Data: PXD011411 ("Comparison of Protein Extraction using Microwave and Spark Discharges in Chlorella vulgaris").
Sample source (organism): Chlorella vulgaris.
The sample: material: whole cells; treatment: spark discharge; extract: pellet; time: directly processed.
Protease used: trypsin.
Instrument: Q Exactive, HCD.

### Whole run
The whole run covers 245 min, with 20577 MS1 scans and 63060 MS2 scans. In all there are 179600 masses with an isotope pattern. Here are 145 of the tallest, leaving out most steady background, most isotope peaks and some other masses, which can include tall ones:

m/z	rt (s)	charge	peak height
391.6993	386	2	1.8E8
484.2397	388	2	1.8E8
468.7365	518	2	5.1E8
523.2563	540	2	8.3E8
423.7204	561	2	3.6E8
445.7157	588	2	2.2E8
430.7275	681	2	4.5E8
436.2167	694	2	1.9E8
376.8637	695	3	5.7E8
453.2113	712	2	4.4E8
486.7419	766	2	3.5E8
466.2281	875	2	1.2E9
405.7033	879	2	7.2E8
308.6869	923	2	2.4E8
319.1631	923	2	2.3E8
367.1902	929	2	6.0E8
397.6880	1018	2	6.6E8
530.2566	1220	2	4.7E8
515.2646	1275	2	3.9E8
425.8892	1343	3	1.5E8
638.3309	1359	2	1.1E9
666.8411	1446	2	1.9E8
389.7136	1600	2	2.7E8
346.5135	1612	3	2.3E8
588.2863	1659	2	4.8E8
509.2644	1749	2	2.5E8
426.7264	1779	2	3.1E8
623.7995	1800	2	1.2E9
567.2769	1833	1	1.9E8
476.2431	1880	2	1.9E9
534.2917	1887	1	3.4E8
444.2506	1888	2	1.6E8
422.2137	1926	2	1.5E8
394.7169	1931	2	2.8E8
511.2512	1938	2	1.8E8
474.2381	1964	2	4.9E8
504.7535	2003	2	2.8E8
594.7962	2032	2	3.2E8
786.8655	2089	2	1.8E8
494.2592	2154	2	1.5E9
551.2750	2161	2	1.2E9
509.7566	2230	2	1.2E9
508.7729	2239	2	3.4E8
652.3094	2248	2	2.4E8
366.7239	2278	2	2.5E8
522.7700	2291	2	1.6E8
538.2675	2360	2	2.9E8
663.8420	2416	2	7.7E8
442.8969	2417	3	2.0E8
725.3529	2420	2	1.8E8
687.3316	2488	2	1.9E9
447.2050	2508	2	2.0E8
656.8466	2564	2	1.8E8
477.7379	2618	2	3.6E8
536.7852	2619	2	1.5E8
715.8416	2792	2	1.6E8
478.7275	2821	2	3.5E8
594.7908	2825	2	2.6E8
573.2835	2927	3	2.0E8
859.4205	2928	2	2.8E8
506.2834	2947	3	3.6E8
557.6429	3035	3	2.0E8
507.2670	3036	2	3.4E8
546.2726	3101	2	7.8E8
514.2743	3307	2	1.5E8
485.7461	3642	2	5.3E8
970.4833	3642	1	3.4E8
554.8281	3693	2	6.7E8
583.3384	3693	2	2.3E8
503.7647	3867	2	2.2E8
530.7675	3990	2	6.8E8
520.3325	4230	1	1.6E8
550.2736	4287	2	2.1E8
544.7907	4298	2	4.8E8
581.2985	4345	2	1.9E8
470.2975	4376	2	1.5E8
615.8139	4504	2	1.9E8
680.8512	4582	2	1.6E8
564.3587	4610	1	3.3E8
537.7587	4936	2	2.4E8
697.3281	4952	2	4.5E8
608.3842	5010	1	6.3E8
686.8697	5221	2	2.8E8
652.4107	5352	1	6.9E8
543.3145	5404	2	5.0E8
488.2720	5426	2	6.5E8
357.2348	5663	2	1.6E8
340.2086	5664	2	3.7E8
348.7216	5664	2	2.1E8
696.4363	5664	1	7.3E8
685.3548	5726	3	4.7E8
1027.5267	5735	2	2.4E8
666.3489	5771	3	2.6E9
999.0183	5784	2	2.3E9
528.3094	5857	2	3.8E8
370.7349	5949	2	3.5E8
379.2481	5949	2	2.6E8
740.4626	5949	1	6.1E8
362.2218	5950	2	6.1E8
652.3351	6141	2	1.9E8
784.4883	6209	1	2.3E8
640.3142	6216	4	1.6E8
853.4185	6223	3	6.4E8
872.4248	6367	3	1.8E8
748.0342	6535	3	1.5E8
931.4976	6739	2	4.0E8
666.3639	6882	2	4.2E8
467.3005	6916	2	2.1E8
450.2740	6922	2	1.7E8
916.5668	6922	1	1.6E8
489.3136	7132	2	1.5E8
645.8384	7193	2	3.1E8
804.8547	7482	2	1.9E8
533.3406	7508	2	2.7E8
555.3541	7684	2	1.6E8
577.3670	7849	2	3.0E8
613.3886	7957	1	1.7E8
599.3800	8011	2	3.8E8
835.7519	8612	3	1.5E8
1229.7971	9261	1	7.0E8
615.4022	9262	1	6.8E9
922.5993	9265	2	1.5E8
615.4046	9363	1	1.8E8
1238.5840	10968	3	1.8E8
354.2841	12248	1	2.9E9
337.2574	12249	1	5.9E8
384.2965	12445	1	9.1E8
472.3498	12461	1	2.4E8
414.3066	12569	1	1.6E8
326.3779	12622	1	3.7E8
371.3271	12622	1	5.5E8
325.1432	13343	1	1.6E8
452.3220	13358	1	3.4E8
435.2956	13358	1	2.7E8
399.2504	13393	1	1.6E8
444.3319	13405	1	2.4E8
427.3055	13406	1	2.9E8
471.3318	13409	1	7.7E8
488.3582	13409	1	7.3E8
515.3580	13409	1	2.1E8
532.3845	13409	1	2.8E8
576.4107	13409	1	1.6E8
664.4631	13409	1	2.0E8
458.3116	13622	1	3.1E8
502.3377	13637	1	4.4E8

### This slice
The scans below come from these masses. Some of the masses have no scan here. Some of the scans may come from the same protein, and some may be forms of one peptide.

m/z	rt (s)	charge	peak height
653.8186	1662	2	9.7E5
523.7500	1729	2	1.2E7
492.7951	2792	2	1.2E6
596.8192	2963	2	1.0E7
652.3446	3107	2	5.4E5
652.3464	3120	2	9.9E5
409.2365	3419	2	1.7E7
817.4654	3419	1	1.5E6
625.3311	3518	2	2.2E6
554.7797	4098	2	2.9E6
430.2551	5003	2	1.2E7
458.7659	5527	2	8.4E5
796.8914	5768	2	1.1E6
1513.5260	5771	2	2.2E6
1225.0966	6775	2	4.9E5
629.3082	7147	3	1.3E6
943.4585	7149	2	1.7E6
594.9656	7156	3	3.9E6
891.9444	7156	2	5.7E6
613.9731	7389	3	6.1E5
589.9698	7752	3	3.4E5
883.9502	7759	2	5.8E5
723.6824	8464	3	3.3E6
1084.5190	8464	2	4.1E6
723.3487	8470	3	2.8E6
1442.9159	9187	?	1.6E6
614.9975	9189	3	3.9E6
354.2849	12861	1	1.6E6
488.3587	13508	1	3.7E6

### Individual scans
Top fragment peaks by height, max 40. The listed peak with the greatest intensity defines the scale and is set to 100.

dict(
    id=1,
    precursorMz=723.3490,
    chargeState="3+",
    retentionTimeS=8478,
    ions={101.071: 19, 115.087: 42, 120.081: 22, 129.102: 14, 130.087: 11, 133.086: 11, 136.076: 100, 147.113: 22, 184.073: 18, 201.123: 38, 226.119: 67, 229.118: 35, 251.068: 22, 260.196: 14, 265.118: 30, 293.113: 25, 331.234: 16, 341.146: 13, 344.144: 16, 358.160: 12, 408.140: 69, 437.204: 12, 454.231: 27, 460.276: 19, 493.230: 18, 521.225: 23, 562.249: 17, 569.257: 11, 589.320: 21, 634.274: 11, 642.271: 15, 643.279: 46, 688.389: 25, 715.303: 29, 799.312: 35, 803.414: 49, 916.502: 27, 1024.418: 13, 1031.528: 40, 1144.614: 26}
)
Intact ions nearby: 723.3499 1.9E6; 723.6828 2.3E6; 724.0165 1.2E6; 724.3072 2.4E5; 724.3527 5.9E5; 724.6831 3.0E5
Plausible peptides:
#1 YEDLYDPQLDLDVEEALK, 0.99
Source protein: Cytochrome b-c1 complex subunit 7 (D9Q98_003500, A0A9D4TT02)
Assigned peaks:
136.076	immonium Y
408.140	b3
226.119	internal PQ
803.414	y7
1031.528	y9
201.123	internal DL-28
229.118	internal DL
799.312	b6
265.118	a2
454.231	internal DPQL
916.502	y8
1144.614	y10
293.113	b2
688.389	y6
521.225	b4
147.113	y1
589.320	y5
101.071	immonium Q
460.276	y4
493.230	a4
331.234	y3
344.144	internal DLD
129.102	y1-18
260.196	y2
341.146	internal DPQ
1024.418	b8
358.160	internal EDL
130.087	y1-17

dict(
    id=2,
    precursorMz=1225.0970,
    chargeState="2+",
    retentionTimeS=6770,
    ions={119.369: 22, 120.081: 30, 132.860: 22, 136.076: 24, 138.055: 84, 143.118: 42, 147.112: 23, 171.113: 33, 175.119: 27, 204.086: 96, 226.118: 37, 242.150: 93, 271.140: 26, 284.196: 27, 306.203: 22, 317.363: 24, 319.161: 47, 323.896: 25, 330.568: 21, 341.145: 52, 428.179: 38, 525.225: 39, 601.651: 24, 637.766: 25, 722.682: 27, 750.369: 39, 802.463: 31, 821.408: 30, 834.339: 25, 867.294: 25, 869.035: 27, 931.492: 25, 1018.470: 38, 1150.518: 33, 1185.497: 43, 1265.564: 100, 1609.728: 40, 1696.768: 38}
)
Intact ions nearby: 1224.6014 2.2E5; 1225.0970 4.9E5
Plausible peptides:
#1 GILQPQDSPFVDTNNAGAGFVGDK with an M+2 precursor, 0.90
Source protein: Phosphofructokinase domain-containing protein (D9Q98_000362, A0A9D4Z1S3)
Assigned peaks:
1265.564	y13
341.145	internal PQD
319.161	y3
143.118	a2
1609.728	b15-17
525.225	internal PQDSP
750.369	y8
428.179	internal PQDS
1018.470	y20^2
171.113	b2
821.408	y9
120.081	immonium F
284.196	b3
147.112	y1

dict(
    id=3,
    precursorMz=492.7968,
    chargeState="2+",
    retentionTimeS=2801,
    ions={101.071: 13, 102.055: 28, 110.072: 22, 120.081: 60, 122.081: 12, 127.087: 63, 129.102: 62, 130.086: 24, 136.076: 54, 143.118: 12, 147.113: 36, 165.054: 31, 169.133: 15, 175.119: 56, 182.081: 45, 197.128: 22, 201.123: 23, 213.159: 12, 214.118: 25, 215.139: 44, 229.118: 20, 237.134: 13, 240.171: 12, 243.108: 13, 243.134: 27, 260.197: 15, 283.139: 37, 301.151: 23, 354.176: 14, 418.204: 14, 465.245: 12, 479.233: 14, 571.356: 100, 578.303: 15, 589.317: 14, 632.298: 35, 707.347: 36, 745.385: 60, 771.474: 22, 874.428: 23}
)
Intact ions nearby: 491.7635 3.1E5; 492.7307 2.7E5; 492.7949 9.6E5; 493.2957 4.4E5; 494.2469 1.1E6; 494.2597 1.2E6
Plausible peptides:
#1 VNSIPVVTR, 0.60
Source protein: Phosphofructokinase domain-containing protein (D9Q98_000362, A0A9D4Z1S3), if the peptide is right
Assigned peaks:
571.356	y5
175.119	y1
283.139	b3-18
214.118	b2
301.151	b3
771.474	y7

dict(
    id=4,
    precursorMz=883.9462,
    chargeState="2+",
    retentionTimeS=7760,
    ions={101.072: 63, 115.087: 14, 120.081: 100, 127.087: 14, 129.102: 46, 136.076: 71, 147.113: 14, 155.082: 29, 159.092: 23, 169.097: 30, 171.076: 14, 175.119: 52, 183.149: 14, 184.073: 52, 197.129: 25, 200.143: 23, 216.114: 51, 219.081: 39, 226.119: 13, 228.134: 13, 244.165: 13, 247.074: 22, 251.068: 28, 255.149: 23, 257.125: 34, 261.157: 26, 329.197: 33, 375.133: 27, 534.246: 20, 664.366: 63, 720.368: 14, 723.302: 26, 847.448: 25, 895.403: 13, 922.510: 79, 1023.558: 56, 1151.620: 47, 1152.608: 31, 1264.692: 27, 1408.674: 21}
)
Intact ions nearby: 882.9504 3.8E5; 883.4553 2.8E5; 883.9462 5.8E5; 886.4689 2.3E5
Plausible peptides:
#1 DMQQLQTPLNFYLR, 0.99
Source protein: Cytochrome b-c1 complex subunit 7 (D9Q98_003500, A0A9D4TT02)
Assigned peaks:
120.081	immonium F
922.510	y7
136.076	immonium Y
101.072	immonium Q
1023.558	y8
175.119	y1
1151.620	y9
219.081	a2
375.133	b3
1264.692	y10
247.074	b2

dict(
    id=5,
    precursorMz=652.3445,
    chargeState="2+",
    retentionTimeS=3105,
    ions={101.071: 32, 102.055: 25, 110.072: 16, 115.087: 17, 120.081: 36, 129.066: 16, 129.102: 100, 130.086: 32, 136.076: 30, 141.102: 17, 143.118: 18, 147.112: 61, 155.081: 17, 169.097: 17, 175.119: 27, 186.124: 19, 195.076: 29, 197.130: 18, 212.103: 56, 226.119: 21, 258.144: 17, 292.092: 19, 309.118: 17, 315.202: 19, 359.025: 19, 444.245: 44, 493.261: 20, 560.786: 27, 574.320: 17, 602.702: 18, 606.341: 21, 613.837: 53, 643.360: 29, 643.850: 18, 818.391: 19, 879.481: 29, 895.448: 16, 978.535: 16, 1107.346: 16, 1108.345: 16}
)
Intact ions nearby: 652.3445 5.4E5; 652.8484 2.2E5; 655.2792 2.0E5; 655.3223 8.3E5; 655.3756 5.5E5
Plausible peptides:
#1 NPNVSSVITGSTK, 0.99
Source protein: NADP-dependent oxidoreductase domain-containing protein (D9Q98_007364, A0A9D4TLE2)
Assigned peaks:
129.102	y1-18
147.112	y1
212.103	b2
130.086	y1-17
879.481	y9
195.076	b2-17
606.341	y6
493.261	y5
309.118	b3-17
895.448	b9-17
978.535	y10

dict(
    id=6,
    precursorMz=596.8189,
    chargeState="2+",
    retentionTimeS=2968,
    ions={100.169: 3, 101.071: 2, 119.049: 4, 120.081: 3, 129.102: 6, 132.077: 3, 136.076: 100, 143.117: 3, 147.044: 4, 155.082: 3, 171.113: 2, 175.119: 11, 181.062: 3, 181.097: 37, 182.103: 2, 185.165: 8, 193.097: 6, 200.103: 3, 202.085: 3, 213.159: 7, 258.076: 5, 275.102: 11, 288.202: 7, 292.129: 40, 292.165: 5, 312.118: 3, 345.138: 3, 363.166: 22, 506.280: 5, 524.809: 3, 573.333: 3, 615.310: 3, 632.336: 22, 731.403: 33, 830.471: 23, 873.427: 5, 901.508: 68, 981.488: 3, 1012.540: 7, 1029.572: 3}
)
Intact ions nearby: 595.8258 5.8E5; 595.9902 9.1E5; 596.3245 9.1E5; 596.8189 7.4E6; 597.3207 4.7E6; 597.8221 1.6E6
Plausible peptides:
#1 YQAVVSQELR, 0.99
Source protein: Cytochrome b-c1 complex subunit 7 (D9Q98_003500, A0A9D4TT02)
Assigned peaks:
136.076	immonium Y
901.508	y8
292.129	b2
731.403	y6
830.471	y7
632.336	y5
363.166	b3
175.119	y1
275.102	b2-17
1012.540	y9-17
288.202	y2
506.280	y9-18^2
345.138	internal SQE
143.117	internal AV-28
200.103	internal QA
615.310	y5-17
1029.572	y9
171.113	internal AV
101.071	immonium Q

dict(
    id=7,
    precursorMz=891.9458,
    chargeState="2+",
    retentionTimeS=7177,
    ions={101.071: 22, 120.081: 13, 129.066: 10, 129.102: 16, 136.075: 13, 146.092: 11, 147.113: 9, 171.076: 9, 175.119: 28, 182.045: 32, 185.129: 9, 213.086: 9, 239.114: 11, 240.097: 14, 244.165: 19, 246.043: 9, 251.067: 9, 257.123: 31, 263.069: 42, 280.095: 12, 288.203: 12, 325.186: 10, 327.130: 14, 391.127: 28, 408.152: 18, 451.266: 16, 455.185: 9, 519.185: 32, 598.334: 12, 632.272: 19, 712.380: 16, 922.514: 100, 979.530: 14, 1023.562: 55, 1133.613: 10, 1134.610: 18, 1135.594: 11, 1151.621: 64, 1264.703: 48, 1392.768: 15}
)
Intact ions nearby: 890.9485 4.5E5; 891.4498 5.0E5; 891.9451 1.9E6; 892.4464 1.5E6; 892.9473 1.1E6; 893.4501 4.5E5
Relative to scan 4, this peptide measures about 16.00 Da heavier. The peaks in common include that scan's y1, y7, y8, y9 and y10. Shifted by that mass: that scan's b2 to 263.069, b3 to 391.127.
Plausible peptides:
#1 DM[Oxidation]QQLQTPLNFYLR, 0.99
Source protein: Cytochrome b-c1 complex subunit 7 (D9Q98_003500, A0A9D4TT02)
Assigned peaks:
922.514	y7
1151.621	y9
1023.562	y8
1264.703	y10
263.069	b2
519.185	b4
257.123	internal QQ
175.119	y1
391.127	b3
101.071	immonium Q
632.272	b5
712.380	y5
451.266	y3
1392.768	y11
327.130	b3-64
120.081	immonium F
136.075	immonium Y
288.203	y2
598.334	y4
1133.613	y9-18
325.186	internal PLN
455.185	b4-64

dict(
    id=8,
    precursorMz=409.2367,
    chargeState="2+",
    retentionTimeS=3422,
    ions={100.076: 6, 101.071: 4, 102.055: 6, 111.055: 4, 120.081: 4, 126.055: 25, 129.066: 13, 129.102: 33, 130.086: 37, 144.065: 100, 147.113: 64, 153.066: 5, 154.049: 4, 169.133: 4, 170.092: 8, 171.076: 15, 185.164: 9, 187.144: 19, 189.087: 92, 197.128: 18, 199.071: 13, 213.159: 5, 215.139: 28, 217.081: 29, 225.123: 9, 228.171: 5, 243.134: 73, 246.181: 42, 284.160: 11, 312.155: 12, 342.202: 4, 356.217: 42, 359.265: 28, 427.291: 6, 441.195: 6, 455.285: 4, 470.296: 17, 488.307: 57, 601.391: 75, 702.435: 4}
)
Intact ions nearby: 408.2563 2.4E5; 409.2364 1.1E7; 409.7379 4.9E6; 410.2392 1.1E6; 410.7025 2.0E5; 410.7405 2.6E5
Plausible peptides:
#1 DTLELVK, 0.99
Source protein: Cytochrome b-c1 complex subunit 7 (D9Q98_003500, A0A9D4TT02)
Assigned peaks:
189.087	a2
601.391	y5
243.134	internal LE
147.113	y1
488.307	y4
246.181	y2
356.217	internal LEL
130.086	y1-17
129.102	y1-18
217.081	b2
215.139	internal TL
359.265	y3
187.144	internal TL-28
197.128	internal TL-18
470.296	y4-18
199.071	b2-18
312.155	b3-18
225.123	internal LE-18
185.164	internal LV-28
102.055	immonium E
441.195	b4-18
228.171	y2-18
213.159	internal LV
702.435	y6
455.285	internal LELV
342.202	internal ELV

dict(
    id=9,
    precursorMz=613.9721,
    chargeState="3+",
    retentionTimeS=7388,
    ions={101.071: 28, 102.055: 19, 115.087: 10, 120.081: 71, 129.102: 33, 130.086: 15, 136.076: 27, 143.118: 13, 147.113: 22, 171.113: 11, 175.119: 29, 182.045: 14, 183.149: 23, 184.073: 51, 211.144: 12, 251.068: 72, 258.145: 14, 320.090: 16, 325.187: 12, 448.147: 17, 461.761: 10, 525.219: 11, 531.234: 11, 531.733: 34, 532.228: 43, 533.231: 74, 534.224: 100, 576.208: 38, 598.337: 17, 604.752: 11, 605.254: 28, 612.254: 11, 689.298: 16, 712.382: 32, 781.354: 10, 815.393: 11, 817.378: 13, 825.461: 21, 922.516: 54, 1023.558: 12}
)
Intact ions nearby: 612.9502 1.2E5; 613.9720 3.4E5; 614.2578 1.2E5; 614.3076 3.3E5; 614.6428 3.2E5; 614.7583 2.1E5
Relative to scan 7, the neutral mass is about 57.02 Da heavier. Shared peaks include scan 7's y1, y4, y5, y7 and y8. Shifted by that mass: scan 7's b2 to 320.090, b3 to 448.147, b4 to 576.208, b5 to 689.298.
Plausible peptides:
#1 [Carbamidomethyl]-DM[Oxidation]QQLQTPLNFYLR, 0.85
Source protein: Cytochrome b-c1 complex subunit 7 (D9Q98_003500, A0A9D4TT02)
Assigned peaks:
120.081	immonium F
922.516	y7
576.208	b4
712.382	y5
175.119	y1
101.071	immonium Q
136.076	immonium Y
825.461	y6
448.147	b3
598.337	y4
320.090	b2
689.298	b5
1023.558	y8
325.187	internal PLN
461.761	y7^2

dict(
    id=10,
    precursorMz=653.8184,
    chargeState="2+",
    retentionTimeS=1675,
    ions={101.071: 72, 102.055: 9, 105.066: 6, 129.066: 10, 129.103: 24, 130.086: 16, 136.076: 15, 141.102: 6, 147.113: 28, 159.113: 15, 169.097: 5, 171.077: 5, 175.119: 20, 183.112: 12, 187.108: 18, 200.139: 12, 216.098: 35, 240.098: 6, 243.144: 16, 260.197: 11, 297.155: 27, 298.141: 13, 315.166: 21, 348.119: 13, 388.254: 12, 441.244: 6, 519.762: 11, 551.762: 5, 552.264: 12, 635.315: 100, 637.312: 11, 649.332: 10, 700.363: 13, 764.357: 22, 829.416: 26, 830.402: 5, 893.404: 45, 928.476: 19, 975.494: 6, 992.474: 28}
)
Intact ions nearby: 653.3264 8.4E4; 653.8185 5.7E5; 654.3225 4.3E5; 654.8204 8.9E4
Plausible peptides:
#1 VSQVEDNM[Oxidation]GALK, 0.99
Source protein: NADP-dependent oxidoreductase domain-containing protein (D9Q98_007364, A0A9D4TLE2)
Assigned peaks:
101.071	immonium Q
893.404	y8
992.474	y9
147.113	y1
297.155	b3-18
129.103	y1-18
764.357	y7
315.166	b3
928.476	y9-64
187.108	b2
130.086	y1-17
159.113	a2
700.363	y7-64
298.141	b3-17
388.254	y4
260.197	y2
649.332	y6
102.055	immonium E
169.097	b2-18
551.762	y10-18^2

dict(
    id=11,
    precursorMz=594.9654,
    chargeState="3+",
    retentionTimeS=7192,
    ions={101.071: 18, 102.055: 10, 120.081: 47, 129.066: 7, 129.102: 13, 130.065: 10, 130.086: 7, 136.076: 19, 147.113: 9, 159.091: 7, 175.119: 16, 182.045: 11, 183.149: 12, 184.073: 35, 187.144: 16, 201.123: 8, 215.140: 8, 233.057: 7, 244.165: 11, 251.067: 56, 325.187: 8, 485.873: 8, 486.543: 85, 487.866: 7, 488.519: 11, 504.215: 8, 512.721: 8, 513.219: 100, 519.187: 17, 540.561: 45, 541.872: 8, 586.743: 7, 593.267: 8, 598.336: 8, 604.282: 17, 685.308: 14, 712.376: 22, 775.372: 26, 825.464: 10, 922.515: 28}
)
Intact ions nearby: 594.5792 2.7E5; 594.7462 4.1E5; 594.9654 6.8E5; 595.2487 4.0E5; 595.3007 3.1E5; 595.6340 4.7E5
Same neutral mass as scan 7, in a different charge state and at about the same time. Shared peaks include that scan's b4, y1, y4, y5 and y7.
Plausible peptides:
#1 DM[Oxidation]QQLQTPLNFYLR, 0.90
Source protein: Cytochrome b-c1 complex subunit 7 (D9Q98_003500, A0A9D4TT02)
Assigned peaks:
120.081	immonium F
922.515	y7
712.376	y5
136.076	immonium Y
101.071	immonium Q
519.187	b4
175.119	y1
825.464	y6
598.336	y4
325.187	internal PLN

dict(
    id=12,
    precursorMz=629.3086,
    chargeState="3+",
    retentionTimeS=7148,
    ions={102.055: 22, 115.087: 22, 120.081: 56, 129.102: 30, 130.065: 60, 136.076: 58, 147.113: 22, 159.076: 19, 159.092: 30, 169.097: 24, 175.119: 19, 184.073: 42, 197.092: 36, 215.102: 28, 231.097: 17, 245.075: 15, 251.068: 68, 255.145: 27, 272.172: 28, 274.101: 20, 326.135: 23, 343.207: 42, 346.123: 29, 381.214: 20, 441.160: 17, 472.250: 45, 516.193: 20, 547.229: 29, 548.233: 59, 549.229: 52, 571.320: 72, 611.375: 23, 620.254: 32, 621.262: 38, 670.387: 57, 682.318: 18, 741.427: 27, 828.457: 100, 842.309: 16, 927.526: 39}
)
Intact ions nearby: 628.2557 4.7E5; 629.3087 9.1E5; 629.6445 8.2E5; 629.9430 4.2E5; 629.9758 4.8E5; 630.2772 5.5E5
Plausible peptides:
#1 [Acetyl]-ATEDGASADVVSAVVEAPR, 0.99
Source protein: Phosphofructokinase domain-containing protein (D9Q98_000362, A0A9D4Z1S3)
Assigned peaks:
828.457	y8
571.320	y5
670.387	y6
472.250	y4
343.207	y3
927.526	y9
197.092	b2-18
346.123	internal TED
272.172	y2
215.102	b2
255.145	y2-17
741.427	y7
169.097	internal AP
326.135	b3-18
102.055	immonium E
274.101	internal SAD
516.193	b5
159.076	internal AS
175.119	y1
231.097	internal TE
441.160	b4-18
842.309	b9-18
245.075	internal ED

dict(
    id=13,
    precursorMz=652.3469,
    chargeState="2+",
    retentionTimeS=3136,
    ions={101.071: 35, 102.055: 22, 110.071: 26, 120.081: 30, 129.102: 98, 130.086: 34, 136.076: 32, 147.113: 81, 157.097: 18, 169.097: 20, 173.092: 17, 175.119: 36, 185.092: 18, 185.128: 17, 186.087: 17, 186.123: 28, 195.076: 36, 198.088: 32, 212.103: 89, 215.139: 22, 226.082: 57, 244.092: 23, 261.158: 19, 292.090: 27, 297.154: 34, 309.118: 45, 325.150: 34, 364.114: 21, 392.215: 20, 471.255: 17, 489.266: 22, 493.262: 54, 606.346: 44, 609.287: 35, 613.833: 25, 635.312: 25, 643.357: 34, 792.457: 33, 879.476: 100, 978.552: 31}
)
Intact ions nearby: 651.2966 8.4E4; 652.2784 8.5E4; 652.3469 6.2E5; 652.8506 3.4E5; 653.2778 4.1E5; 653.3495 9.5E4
Same precursor as scan 5. Shared peaks include scan 5's b2, y1, y5, y6, y9 and y10.
Plausible peptides:
#1 NPNVSSVITGSTK, 0.99
Source protein: NADP-dependent oxidoreductase domain-containing protein (D9Q98_007364, A0A9D4TLE2)
Assigned peaks:
879.476	y9
129.102	y1-18
212.103	b2
147.113	y1
493.262	y5
309.118	b3-17
606.346	y6
195.076	b2-17
130.086	y1-17
978.552	y10
215.139	internal IT
392.215	y4

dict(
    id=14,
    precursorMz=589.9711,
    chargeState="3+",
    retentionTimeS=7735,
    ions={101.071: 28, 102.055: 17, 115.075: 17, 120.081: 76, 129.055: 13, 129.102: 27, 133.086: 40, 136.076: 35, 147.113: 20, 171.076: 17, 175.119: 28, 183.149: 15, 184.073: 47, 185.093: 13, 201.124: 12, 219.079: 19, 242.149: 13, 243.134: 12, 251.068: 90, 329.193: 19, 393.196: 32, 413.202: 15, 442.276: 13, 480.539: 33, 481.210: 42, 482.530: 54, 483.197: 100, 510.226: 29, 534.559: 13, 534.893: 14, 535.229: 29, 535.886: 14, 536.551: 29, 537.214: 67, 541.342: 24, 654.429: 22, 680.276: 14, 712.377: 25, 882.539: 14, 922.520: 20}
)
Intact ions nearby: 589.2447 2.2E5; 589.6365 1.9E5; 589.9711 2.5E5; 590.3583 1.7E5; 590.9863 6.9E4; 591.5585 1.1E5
Plausible peptides:
#1 DMQQLQTPLNFYLR with an M+1 precursor, 0.45
Source protein: Cytochrome b-c1 complex subunit 7 (D9Q98_003500, A0A9D4TT02), if the peptide is right
Assigned peaks:
120.081	immonium F
136.076	immonium Y
175.119	y1
101.071	immonium Q
712.377	y5
922.520	y7
219.079	a2

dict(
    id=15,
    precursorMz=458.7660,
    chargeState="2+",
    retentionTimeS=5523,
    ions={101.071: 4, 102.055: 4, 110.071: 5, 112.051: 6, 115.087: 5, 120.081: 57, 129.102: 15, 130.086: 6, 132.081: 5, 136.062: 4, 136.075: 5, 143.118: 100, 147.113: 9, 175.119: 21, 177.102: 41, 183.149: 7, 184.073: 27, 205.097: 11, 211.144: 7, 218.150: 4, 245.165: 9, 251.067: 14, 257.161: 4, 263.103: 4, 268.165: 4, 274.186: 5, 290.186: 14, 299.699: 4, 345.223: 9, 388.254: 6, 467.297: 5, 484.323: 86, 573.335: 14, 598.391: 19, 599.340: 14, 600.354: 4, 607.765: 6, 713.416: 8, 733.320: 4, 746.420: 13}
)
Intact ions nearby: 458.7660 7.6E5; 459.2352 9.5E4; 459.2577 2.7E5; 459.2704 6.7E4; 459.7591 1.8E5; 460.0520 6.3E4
Plausible peptides:
#1 [Carbamidomethyl]-LFDPLVR, 0.90
Source protein: Cytochrome b-c1 complex subunit 7 (D9Q98_003500, A0A9D4TT02)
Assigned peaks:
143.118	a1
484.323	y4
120.081	immonium F
175.119	y1
290.186	a2
746.420	y6
183.149	internal PL-28
211.144	internal PL
274.186	y2
467.297	y4-17
263.103	internal FD
257.161	y2-17

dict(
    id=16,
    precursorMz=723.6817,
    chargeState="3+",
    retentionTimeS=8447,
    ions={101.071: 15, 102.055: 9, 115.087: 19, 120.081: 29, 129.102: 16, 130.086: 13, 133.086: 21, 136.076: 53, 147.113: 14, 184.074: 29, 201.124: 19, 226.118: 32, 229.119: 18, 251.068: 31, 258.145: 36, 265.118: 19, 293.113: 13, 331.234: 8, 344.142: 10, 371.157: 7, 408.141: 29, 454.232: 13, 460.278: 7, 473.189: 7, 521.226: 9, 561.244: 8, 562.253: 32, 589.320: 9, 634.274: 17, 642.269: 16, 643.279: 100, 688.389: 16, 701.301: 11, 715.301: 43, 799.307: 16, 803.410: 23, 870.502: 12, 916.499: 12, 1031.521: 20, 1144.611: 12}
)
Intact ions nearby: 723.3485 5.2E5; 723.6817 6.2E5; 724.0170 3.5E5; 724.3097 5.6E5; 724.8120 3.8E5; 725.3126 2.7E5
Plausible peptides:
#1 YEDLYDPQLDLDVEEALK with an M+1 precursor, 0.99
Source protein: Cytochrome b-c1 complex subunit 7 (D9Q98_003500, A0A9D4TT02)
Assigned peaks:
136.076	immonium Y
408.141	b3
803.410	y7
1031.521	y9
265.118	a2
799.307	b6
129.102	y1-18
688.389	y6
101.071	immonium Q
147.113	y1
130.086	y1-17
293.113	b2
454.232	internal DPQL
1144.611	y10
916.499	y8
521.226	b4
102.055	immonium E
589.320	y5
331.234	y3
473.189	internal DVEE
460.278	y4

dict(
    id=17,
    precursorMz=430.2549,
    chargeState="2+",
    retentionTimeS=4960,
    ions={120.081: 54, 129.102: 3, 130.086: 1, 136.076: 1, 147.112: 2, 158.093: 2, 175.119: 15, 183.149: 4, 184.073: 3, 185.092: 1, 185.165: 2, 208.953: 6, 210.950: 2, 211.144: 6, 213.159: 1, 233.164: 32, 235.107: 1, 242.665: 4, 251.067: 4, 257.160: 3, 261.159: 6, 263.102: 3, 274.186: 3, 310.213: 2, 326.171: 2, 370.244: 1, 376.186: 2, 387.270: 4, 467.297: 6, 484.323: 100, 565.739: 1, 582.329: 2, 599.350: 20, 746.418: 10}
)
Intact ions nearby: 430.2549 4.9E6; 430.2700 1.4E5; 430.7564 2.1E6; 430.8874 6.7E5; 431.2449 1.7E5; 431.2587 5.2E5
Compared with scan 15, this peptide measures about 57.02 Da lighter. Recurring here: scan 15's y1, y2, y4 and y6.
Plausible peptides:
#1 LFDPLVR, 0.99
Source protein: Cytochrome b-c1 complex subunit 7 (D9Q98_003500, A0A9D4TT02)
Assigned peaks:
484.323	y4
120.081	immonium F
233.164	a2
599.350	y5
175.119	y1
746.418	y6
467.297	y4-17
261.159	b2
211.144	internal PL
183.149	internal PL-28
242.665	y4^2
387.270	y3
257.160	y2-17
274.186	y2
263.102	internal FD
326.171	internal DPL
376.186	b3
310.213	internal PLV
158.093	y1-17
582.329	y5-17
185.165	internal LV-28
235.107	internal FD-28
213.159	internal LV
370.244	y3-17

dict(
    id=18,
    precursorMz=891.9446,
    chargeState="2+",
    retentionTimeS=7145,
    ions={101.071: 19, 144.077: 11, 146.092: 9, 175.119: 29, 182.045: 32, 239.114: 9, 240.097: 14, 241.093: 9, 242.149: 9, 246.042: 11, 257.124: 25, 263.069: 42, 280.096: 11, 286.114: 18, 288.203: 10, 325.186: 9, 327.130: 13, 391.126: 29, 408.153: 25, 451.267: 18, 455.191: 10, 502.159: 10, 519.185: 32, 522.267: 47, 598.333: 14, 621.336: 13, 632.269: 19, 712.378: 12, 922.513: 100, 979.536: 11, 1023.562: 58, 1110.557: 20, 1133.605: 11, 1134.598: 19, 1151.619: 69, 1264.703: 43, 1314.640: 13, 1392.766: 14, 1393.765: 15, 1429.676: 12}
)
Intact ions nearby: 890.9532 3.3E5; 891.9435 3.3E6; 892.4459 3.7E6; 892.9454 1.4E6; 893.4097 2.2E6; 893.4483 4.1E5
Same neutral mass as scan 11, in a different charge state. Shared peaks include scan 11's b4, y1, y4, y5 and y7.
Plausible peptides:
#1 DM[Oxidation]QQLQTPLNFYLR, 0.99
Source protein: Cytochrome b-c1 complex subunit 7 (D9Q98_003500, A0A9D4TT02)
Assigned peaks:
922.513	y7
1151.619	y9
1023.562	y8
1264.703	y10
263.069	b2
519.185	b4
175.119	y1
391.126	b3
257.124	internal QQ
632.269	b5
1134.598	y9-17
101.071	immonium Q
451.267	y3
1393.765	y11 M+1
1392.766	y11
598.333	y4
327.130	b3-64
712.378	y5
1133.605	y9-18
288.203	y2
502.159	b4-17
455.191	b4-64
242.149	internal QL
325.186	internal PLN

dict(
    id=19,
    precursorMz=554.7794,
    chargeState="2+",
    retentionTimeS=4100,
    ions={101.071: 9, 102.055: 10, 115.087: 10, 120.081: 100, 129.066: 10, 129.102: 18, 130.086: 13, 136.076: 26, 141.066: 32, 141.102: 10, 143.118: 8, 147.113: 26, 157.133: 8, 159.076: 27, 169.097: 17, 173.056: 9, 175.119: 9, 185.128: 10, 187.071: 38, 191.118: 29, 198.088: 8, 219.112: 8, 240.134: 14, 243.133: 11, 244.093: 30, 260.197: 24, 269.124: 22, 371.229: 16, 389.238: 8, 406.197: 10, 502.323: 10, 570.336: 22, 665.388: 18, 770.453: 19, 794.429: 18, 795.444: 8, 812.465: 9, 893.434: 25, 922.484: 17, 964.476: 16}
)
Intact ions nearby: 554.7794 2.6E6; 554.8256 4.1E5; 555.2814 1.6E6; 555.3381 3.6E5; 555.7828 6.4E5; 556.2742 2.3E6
Plausible peptides:
#1 ADGAEYLEIK, 0.99
Source protein: Phosphofructokinase domain-containing protein (D9Q98_000362, A0A9D4Z1S3)
Assigned peaks:
187.071	b2
244.093	b3
159.076	a2
136.076	immonium Y
147.113	y1
260.197	y2
794.429	y6
129.102	y1-18
665.388	y5
922.484	y8
371.229	y3-18
130.086	y1-17
102.055	immonium E
406.197	internal EYL
502.323	y4
389.238	y3

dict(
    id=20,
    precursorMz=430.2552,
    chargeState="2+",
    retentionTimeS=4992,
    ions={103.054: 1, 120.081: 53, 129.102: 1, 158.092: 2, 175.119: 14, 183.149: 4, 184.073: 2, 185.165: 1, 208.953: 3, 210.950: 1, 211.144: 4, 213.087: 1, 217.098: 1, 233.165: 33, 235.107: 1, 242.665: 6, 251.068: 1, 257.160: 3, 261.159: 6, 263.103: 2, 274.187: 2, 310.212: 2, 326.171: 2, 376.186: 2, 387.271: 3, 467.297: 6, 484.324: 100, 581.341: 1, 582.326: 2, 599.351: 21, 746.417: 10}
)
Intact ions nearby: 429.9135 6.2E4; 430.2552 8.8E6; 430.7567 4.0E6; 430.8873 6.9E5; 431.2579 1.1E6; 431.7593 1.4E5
Same precursor as scan 17. Shared peaks include scan 17's b3, y1, y2, y3, y4, y4^2, y5 and y6.
Plausible peptides:
#1 LFDPLVR, 0.99
Source protein: Cytochrome b-c1 complex subunit 7 (D9Q98_003500, A0A9D4TT02)
Assigned peaks:
484.324	y4
120.081	immonium F
233.165	a2
599.351	y5
175.119	y1
746.417	y6
242.665	y4^2
467.297	y4-17
261.159	b2
211.144	internal PL
183.149	internal PL-28
387.271	y3
257.160	y2-17
326.171	internal DPL
274.187	y2
376.186	b3
263.103	internal FD
158.092	y1-17
310.212	internal PLV
582.326	y5-17
235.107	internal FD-28
581.341	y5-18
213.087	internal DP

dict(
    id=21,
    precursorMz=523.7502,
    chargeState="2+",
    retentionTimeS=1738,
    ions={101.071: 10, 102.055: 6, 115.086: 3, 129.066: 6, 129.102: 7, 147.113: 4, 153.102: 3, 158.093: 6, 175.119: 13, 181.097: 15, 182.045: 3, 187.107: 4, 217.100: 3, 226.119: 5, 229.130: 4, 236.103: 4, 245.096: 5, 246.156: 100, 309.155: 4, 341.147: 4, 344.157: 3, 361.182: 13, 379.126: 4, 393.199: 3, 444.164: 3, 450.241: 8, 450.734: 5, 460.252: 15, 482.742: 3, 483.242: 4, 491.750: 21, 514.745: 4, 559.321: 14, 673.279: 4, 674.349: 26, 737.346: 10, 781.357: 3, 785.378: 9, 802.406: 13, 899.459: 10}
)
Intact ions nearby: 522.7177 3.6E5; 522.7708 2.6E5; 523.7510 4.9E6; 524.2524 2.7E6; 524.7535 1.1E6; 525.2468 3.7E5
Plausible peptides:
#1 M[Oxidation]PQDVVDAR, 0.99
Source protein: Cytochrome b-c1 complex subunit 7 (D9Q98_003500, A0A9D4TT02)
Assigned peaks:
246.156	y2
674.349	y6
491.750	parent-64^2
181.097	b2-64
460.252	y4
559.321	y5
175.119	y1
361.182	y3
802.406	y7
737.346	b7-64
899.459	y8
101.071	immonium Q
785.378	y7-17
158.093	y1-17
226.119	internal PQ
245.096	b2
229.130	y2-17
341.147	internal PQD
309.155	b3-64
514.745	parent-18^2
217.100	a2
344.157	y3-17

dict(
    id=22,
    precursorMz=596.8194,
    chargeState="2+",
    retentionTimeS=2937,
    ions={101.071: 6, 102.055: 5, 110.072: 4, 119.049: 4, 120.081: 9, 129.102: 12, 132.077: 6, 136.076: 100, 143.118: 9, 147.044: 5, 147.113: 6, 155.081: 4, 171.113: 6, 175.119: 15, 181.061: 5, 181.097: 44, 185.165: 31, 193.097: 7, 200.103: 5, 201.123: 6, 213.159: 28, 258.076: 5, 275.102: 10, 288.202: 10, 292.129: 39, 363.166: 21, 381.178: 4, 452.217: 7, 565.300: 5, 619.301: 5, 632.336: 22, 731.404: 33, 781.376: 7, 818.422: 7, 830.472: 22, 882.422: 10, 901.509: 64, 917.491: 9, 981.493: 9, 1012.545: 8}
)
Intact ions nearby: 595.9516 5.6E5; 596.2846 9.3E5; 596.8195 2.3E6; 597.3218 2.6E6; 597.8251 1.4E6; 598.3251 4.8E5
The same precursor as scan 6. The peaks in common include that scan's b2, b3, y1, y2, y5, y6, y7 and y8.
Plausible peptides:
#1 YQAVVSQELR, 0.99
Source protein: Cytochrome b-c1 complex subunit 7 (D9Q98_003500, A0A9D4TT02)
Assigned peaks:
136.076	immonium Y
901.509	y8
292.129	b2
731.404	y6
632.336	y5
830.472	y7
363.166	b3
175.119	y1
275.102	b2-17
288.202	y2
143.118	internal AV-28
1012.545	y9-17
171.113	internal AV
101.071	immonium Q
200.103	internal QA
102.055	immonium E
Probable co-eluting peptide: IVVTSEIAM[Oxidation]SK (2+), giving y1 147.113, b2 213.159, y3 381.178, y4 452.217, y5 565.300, y7 781.376, y8 882.422, y9 981.493

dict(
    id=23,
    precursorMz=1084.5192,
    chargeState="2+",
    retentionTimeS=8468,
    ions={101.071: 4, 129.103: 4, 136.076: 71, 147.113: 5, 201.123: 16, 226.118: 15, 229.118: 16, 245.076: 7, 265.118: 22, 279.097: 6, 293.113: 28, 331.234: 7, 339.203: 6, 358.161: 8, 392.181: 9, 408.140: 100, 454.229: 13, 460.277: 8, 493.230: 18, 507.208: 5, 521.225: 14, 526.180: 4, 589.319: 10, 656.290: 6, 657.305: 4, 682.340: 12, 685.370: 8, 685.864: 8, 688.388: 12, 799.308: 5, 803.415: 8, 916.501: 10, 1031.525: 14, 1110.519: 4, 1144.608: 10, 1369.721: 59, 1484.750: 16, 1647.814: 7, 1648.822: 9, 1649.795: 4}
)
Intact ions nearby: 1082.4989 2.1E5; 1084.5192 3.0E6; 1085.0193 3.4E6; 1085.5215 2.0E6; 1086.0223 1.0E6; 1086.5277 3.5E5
Same neutral mass as scan 1, at another charge and at about the same time. The peaks in common include scan 1's y3, y4, y5, y6, y7, y8, y9 and y10.
Plausible peptides:
#1 YEDLYDPQLDLDVEEALK, 0.99
Source protein: Cytochrome b-c1 complex subunit 7 (D9Q98_003500, A0A9D4TT02)
Assigned peaks:
408.140	b3
136.076	immonium Y
1369.721	y12
293.113	b2
265.118	a2
493.230	a4
1484.750	y13
201.123	internal DL-28
229.118	internal DL
226.118	internal PQ
1031.525	y9
521.225	b4
454.229	internal DPQL
688.388	y6
682.340	internal PQLDLD
1144.608	y10
916.501	y8
589.319	y5
392.181	internal DLY
1648.822	y14 M+1
358.161	internal EDL
685.370	y12^2
803.415	y7
460.277	y4
245.076	internal ED
331.234	y3
1647.814	y14
339.203	internal PQL
279.097	internal YD
507.208	internal DLYD
147.113	y1
799.308	b6
129.103	y1-18
101.071	immonium Q

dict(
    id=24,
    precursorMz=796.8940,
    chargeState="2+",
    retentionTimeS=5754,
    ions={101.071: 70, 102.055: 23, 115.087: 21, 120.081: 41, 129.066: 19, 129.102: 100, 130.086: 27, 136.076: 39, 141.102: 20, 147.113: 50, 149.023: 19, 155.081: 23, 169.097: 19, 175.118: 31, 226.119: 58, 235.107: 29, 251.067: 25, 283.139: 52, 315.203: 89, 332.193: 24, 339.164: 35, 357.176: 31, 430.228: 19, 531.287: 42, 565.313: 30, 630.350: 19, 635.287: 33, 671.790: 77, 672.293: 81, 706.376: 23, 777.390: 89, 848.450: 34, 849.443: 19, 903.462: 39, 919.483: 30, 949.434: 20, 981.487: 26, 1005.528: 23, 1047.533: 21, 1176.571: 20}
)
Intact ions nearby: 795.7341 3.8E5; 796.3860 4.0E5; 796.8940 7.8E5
Plausible peptides:
#1 DFGPQQAAALYDPAK with an M+1 precursor, 0.99
Source protein: Phosphofructokinase domain-containing protein (D9Q98_000362, A0A9D4Z1S3)
Assigned peaks:
129.102	y1-18
315.203	y3
101.071	immonium Q
283.139	internal GPQ
147.113	y1
120.081	immonium F
136.076	immonium Y
848.450	y8
919.483	y9
235.107	a2
130.086	y1-17
706.376	y6
430.228	y4

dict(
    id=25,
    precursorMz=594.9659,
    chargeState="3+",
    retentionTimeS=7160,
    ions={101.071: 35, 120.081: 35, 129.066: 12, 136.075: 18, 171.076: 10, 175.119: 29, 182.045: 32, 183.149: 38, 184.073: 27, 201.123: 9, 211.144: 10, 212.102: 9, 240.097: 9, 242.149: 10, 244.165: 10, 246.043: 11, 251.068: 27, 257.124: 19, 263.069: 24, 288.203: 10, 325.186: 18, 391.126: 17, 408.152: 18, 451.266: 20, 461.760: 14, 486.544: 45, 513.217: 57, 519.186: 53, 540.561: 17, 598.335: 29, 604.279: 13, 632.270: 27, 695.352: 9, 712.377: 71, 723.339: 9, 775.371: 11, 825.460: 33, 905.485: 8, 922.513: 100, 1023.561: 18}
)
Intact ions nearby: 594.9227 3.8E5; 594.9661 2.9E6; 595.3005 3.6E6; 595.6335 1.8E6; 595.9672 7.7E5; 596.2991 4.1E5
The same neutral mass as scan 7, in a different charge state and at about the same time. Recurring here: that scan's b5, y1, y2, y3, y4, y5, y7 and y8.
Plausible peptides:
#1 DM[Oxidation]QQLQTPLNFYLR, 0.99
Source protein: Cytochrome b-c1 complex subunit 7 (D9Q98_003500, A0A9D4TT02)
Assigned peaks:
922.513	y7
712.377	y5
519.186	b4
183.149	internal PL-28
120.081	immonium F
101.071	immonium Q
825.460	y6
175.119	y1
598.335	y4
632.270	b5
263.069	b2
451.266	y3
257.124	internal QQ
1023.561	y8
325.186	internal PLN
136.075	immonium Y
391.126	b3
461.760	y7^2
604.279	a5
211.144	internal PL
288.203	y2
242.149	internal QL
695.352	y5-17
905.485	y7-17

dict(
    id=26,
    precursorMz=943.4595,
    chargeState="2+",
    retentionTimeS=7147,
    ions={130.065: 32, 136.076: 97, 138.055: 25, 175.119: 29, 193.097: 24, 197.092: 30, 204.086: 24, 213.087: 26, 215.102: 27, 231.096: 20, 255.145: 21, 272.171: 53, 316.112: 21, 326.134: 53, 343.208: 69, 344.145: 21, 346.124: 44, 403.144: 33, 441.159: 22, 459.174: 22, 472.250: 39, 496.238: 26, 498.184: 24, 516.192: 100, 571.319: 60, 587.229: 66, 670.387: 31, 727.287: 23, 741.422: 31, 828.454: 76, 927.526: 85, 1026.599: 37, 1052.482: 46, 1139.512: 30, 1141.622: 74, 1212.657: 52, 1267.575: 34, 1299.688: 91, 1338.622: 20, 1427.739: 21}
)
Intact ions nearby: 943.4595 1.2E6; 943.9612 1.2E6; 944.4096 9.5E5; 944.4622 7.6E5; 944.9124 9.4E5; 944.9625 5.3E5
Same neutral mass as scan 12, in a different charge state and at about the same time. Recurring here: that scan's y2, y3, y4, y5, y6, y7, y8 and y9.
Plausible peptides:
#1 [Acetyl]-ATEDGASADVVSAVVEAPR, 0.99
Source protein: Phosphofructokinase domain-containing protein (D9Q98_000362, A0A9D4Z1S3)
Assigned peaks:
516.192	b5
1299.688	y13
927.526	y9
828.454	y8
1141.622	y11
343.208	y3
587.229	b6
571.319	y5
272.171	y2
326.134	b3-18
1212.657	y12
346.124	internal TED
472.250	y4
1026.599	y10
403.144	internal TEDG
741.422	y7
670.387	y6
197.092	b2-18
175.119	y1
215.102	b2
213.087	internal TE-18
498.184	b5-18
727.287	b8-18
459.174	b4
441.159	b4-18
344.145	b3
1427.739	y15
255.145	y2-17
231.096	internal TE
Probable co-eluting peptide: AAYDEAGASPSWWDSFK (2+), giving y4 496.238, y8 1052.482, y9 1139.512, y11 1267.575

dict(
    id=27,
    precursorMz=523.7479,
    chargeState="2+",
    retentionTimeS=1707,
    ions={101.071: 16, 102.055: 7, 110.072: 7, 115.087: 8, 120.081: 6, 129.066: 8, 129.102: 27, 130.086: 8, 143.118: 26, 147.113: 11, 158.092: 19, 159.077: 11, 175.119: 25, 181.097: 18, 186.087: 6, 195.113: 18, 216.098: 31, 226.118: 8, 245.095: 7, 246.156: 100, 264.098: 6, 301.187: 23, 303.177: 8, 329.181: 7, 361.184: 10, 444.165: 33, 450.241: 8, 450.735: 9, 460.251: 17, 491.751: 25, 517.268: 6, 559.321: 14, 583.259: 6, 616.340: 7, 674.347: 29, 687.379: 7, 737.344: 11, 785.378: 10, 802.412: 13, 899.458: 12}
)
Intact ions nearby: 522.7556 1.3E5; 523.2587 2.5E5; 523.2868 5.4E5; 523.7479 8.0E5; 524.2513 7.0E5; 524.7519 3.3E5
Same precursor as scan 21. Shared peaks include scan 21's y1, y2, y3, y4, y5, y6, y7 and y8.
Plausible peptides:
#1 M[Oxidation]PQDVVDAR, 0.99
Source protein: Cytochrome b-c1 complex subunit 7 (D9Q98_003500, A0A9D4TT02)
Assigned peaks:
246.156	y2
674.347	y6
491.751	parent-64^2
175.119	y1
158.092	y1-17
181.097	b2-64
460.251	y4
101.071	immonium Q
559.321	y5
802.412	y7
899.458	y8
737.344	b7-64
361.184	y3
785.378	y7-17
226.118	internal PQ
245.095	b2

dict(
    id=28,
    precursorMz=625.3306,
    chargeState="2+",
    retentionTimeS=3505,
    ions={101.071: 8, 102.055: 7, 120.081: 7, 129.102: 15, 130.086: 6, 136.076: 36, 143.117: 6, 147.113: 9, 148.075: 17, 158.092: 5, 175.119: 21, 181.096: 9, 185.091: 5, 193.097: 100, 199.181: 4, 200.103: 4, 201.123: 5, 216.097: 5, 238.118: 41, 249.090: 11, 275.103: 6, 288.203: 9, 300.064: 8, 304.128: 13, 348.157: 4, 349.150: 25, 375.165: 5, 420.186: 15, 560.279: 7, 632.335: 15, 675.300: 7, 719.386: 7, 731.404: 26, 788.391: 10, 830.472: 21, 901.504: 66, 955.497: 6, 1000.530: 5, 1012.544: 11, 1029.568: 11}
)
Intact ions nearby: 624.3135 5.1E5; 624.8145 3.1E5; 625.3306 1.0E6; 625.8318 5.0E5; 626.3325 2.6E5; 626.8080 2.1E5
Compared with scan 22, the neutral mass is about 57.02 Da heavier. Shared peaks include that scan's y1, y2, y5, y6, y7 and y8. Shifted by that mass: scan 22's b2 to 349.150, b3 to 420.186.
Plausible peptides:
#1 [Carbamidomethyl]-YQAVVSQELR, 0.85
Source protein: Cytochrome b-c1 complex subunit 7 (D9Q98_003500, A0A9D4TT02)
Assigned peaks:
193.097	a1
901.504	y8
136.076	immonium Y
731.404	y6
349.150	b2
830.472	y7
175.119	y1
632.335	y5
420.186	b3
1029.568	y9
1012.544	y9-17
288.203	y2
101.071	immonium Q
102.055	immonium E
158.092	y1-17
216.097	internal SQ
200.103	internal QA

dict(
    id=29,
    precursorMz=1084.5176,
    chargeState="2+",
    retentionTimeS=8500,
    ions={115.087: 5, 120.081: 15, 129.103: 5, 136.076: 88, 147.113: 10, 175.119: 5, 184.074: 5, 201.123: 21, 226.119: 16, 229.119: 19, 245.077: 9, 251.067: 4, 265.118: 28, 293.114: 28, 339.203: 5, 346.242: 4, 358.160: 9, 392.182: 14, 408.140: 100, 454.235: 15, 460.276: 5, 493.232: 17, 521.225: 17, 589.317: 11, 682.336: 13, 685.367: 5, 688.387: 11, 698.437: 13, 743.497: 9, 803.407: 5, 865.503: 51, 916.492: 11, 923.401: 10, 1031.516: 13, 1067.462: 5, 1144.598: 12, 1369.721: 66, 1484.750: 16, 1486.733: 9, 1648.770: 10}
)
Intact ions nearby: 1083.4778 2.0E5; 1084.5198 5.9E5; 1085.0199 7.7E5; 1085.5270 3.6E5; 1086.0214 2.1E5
Same precursor as scan 23. Shared peaks include that scan's y6, y7, y8, y9, y10, y12, y12^2 and y13.
Plausible peptides:
#1 YEDLYDPQLDLDVEEALK, 0.99
Source protein: Cytochrome b-c1 complex subunit 7 (D9Q98_003500, A0A9D4TT02)
Assigned peaks:
408.140	b3
136.076	immonium Y
1369.721	y12
265.118	a2
293.114	b2
201.123	internal DL-28
229.119	internal DL
493.232	a4
521.225	b4
1484.750	y13
226.119	internal PQ
392.182	internal DLY
1031.516	y9
682.336	internal PQLDLD
1144.598	y10
916.492	y8
688.387	y6
589.317	y5
147.113	y1
245.077	internal ED
358.160	internal EDL
339.203	internal PQL
685.367	y12^2
460.276	y4
129.103	y1-18
803.407	y7

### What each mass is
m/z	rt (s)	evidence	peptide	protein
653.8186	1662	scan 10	VSQVEDNM[Oxidation]GALK	NADP-dependent oxidoreductase domain-containing protein (A0A9D4TLE2)
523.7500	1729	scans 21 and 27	M[Oxidation]PQDVVDAR	Cytochrome b-c1 complex subunit 7 (A0A9D4TT02)
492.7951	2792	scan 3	VNSIPVVTR (uncertain)	Phosphofructokinase domain-containing protein (A0A9D4Z1S3), if the peptide is right
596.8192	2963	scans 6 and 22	YQAVVSQELR	Cytochrome b-c1 complex subunit 7 (A0A9D4TT02)
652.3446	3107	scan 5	NPNVSSVITGSTK	NADP-dependent oxidoreductase domain-containing protein (A0A9D4TLE2)
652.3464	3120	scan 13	NPNVSSVITGSTK	NADP-dependent oxidoreductase domain-containing protein (A0A9D4TLE2)
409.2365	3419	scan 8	DTLELVK	Cytochrome b-c1 complex subunit 7 (A0A9D4TT02)
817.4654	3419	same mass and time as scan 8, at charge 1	DTLELVK	Cytochrome b-c1 complex subunit 7 (A0A9D4TT02)
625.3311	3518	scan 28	[Carbamidomethyl]-YQAVVSQELR	Cytochrome b-c1 complex subunit 7 (A0A9D4TT02)
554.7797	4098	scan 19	ADGAEYLEIK	Phosphofructokinase domain-containing protein (A0A9D4Z1S3)
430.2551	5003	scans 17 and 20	LFDPLVR	Cytochrome b-c1 complex subunit 7 (A0A9D4TT02)
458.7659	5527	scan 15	[Carbamidomethyl]-LFDPLVR	Cytochrome b-c1 complex subunit 7 (A0A9D4TT02)
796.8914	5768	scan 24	DFGPQQAAALYDPAK with an M+1 precursor	Phosphofructokinase domain-containing protein (A0A9D4Z1S3)
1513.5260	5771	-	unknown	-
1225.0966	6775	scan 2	GILQPQDSPFVDTNNAGAGFVGDK with an M+2 precursor	Phosphofructokinase domain-containing protein (A0A9D4Z1S3)
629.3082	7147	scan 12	[Acetyl]-ATEDGASADVVSAVVEAPR	Phosphofructokinase domain-containing protein (A0A9D4Z1S3)
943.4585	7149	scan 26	[Acetyl]-ATEDGASADVVSAVVEAPR	Phosphofructokinase domain-containing protein (A0A9D4Z1S3)
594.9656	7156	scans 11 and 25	DM[Oxidation]QQLQTPLNFYLR	Cytochrome b-c1 complex subunit 7 (A0A9D4TT02)
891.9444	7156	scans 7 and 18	DM[Oxidation]QQLQTPLNFYLR	Cytochrome b-c1 complex subunit 7 (A0A9D4TT02)
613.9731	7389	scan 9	[Carbamidomethyl]-DM[Oxidation]QQLQTPLNFYLR	Cytochrome b-c1 complex subunit 7 (A0A9D4TT02)
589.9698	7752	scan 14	DMQQLQTPLNFYLR with an M+1 precursor (only a guess)	Cytochrome b-c1 complex subunit 7 (A0A9D4TT02), if the peptide is right
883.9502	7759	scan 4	DMQQLQTPLNFYLR	Cytochrome b-c1 complex subunit 7 (A0A9D4TT02)
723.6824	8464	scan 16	YEDLYDPQLDLDVEEALK with an M+1 precursor	Cytochrome b-c1 complex subunit 7 (A0A9D4TT02)
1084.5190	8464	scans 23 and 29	YEDLYDPQLDLDVEEALK	Cytochrome b-c1 complex subunit 7 (A0A9D4TT02)
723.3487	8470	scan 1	YEDLYDPQLDLDVEEALK	Cytochrome b-c1 complex subunit 7 (A0A9D4TT02)
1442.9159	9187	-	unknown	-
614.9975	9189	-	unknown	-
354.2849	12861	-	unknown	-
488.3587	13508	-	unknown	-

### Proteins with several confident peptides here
- Scans 1, 4, 6, 7, 8, 9, 11, 15, 16, 17, 18, 20, 21, 22, 23, 25, 27, 28 and 29: 6 peptides of Cytochrome b-c1 complex subunit 7 (D9Q98_003500, A0A9D4TT02). These scans cover residues 11-17, 23-32, 38-55, 57-65 and 85-105 of its 125 residues. Scan 14 may belong here too.
- Scans 2, 12, 19, 24 and 26: 4 peptides of Phosphofructokinase domain-containing protein (D9Q98_000362, A0A9D4Z1S3). These scans cover residues 2-20, 40-49, 53-76 and 97-111 of its 490 residues. Scan 3 may belong here too.
- Scans 5, 10 and 13: 2 peptides of NADP-dependent oxidoreductase domain-containing protein (D9Q98_007364, A0A9D4TLE2). These scans cover residues 323-347 of its 368 residues.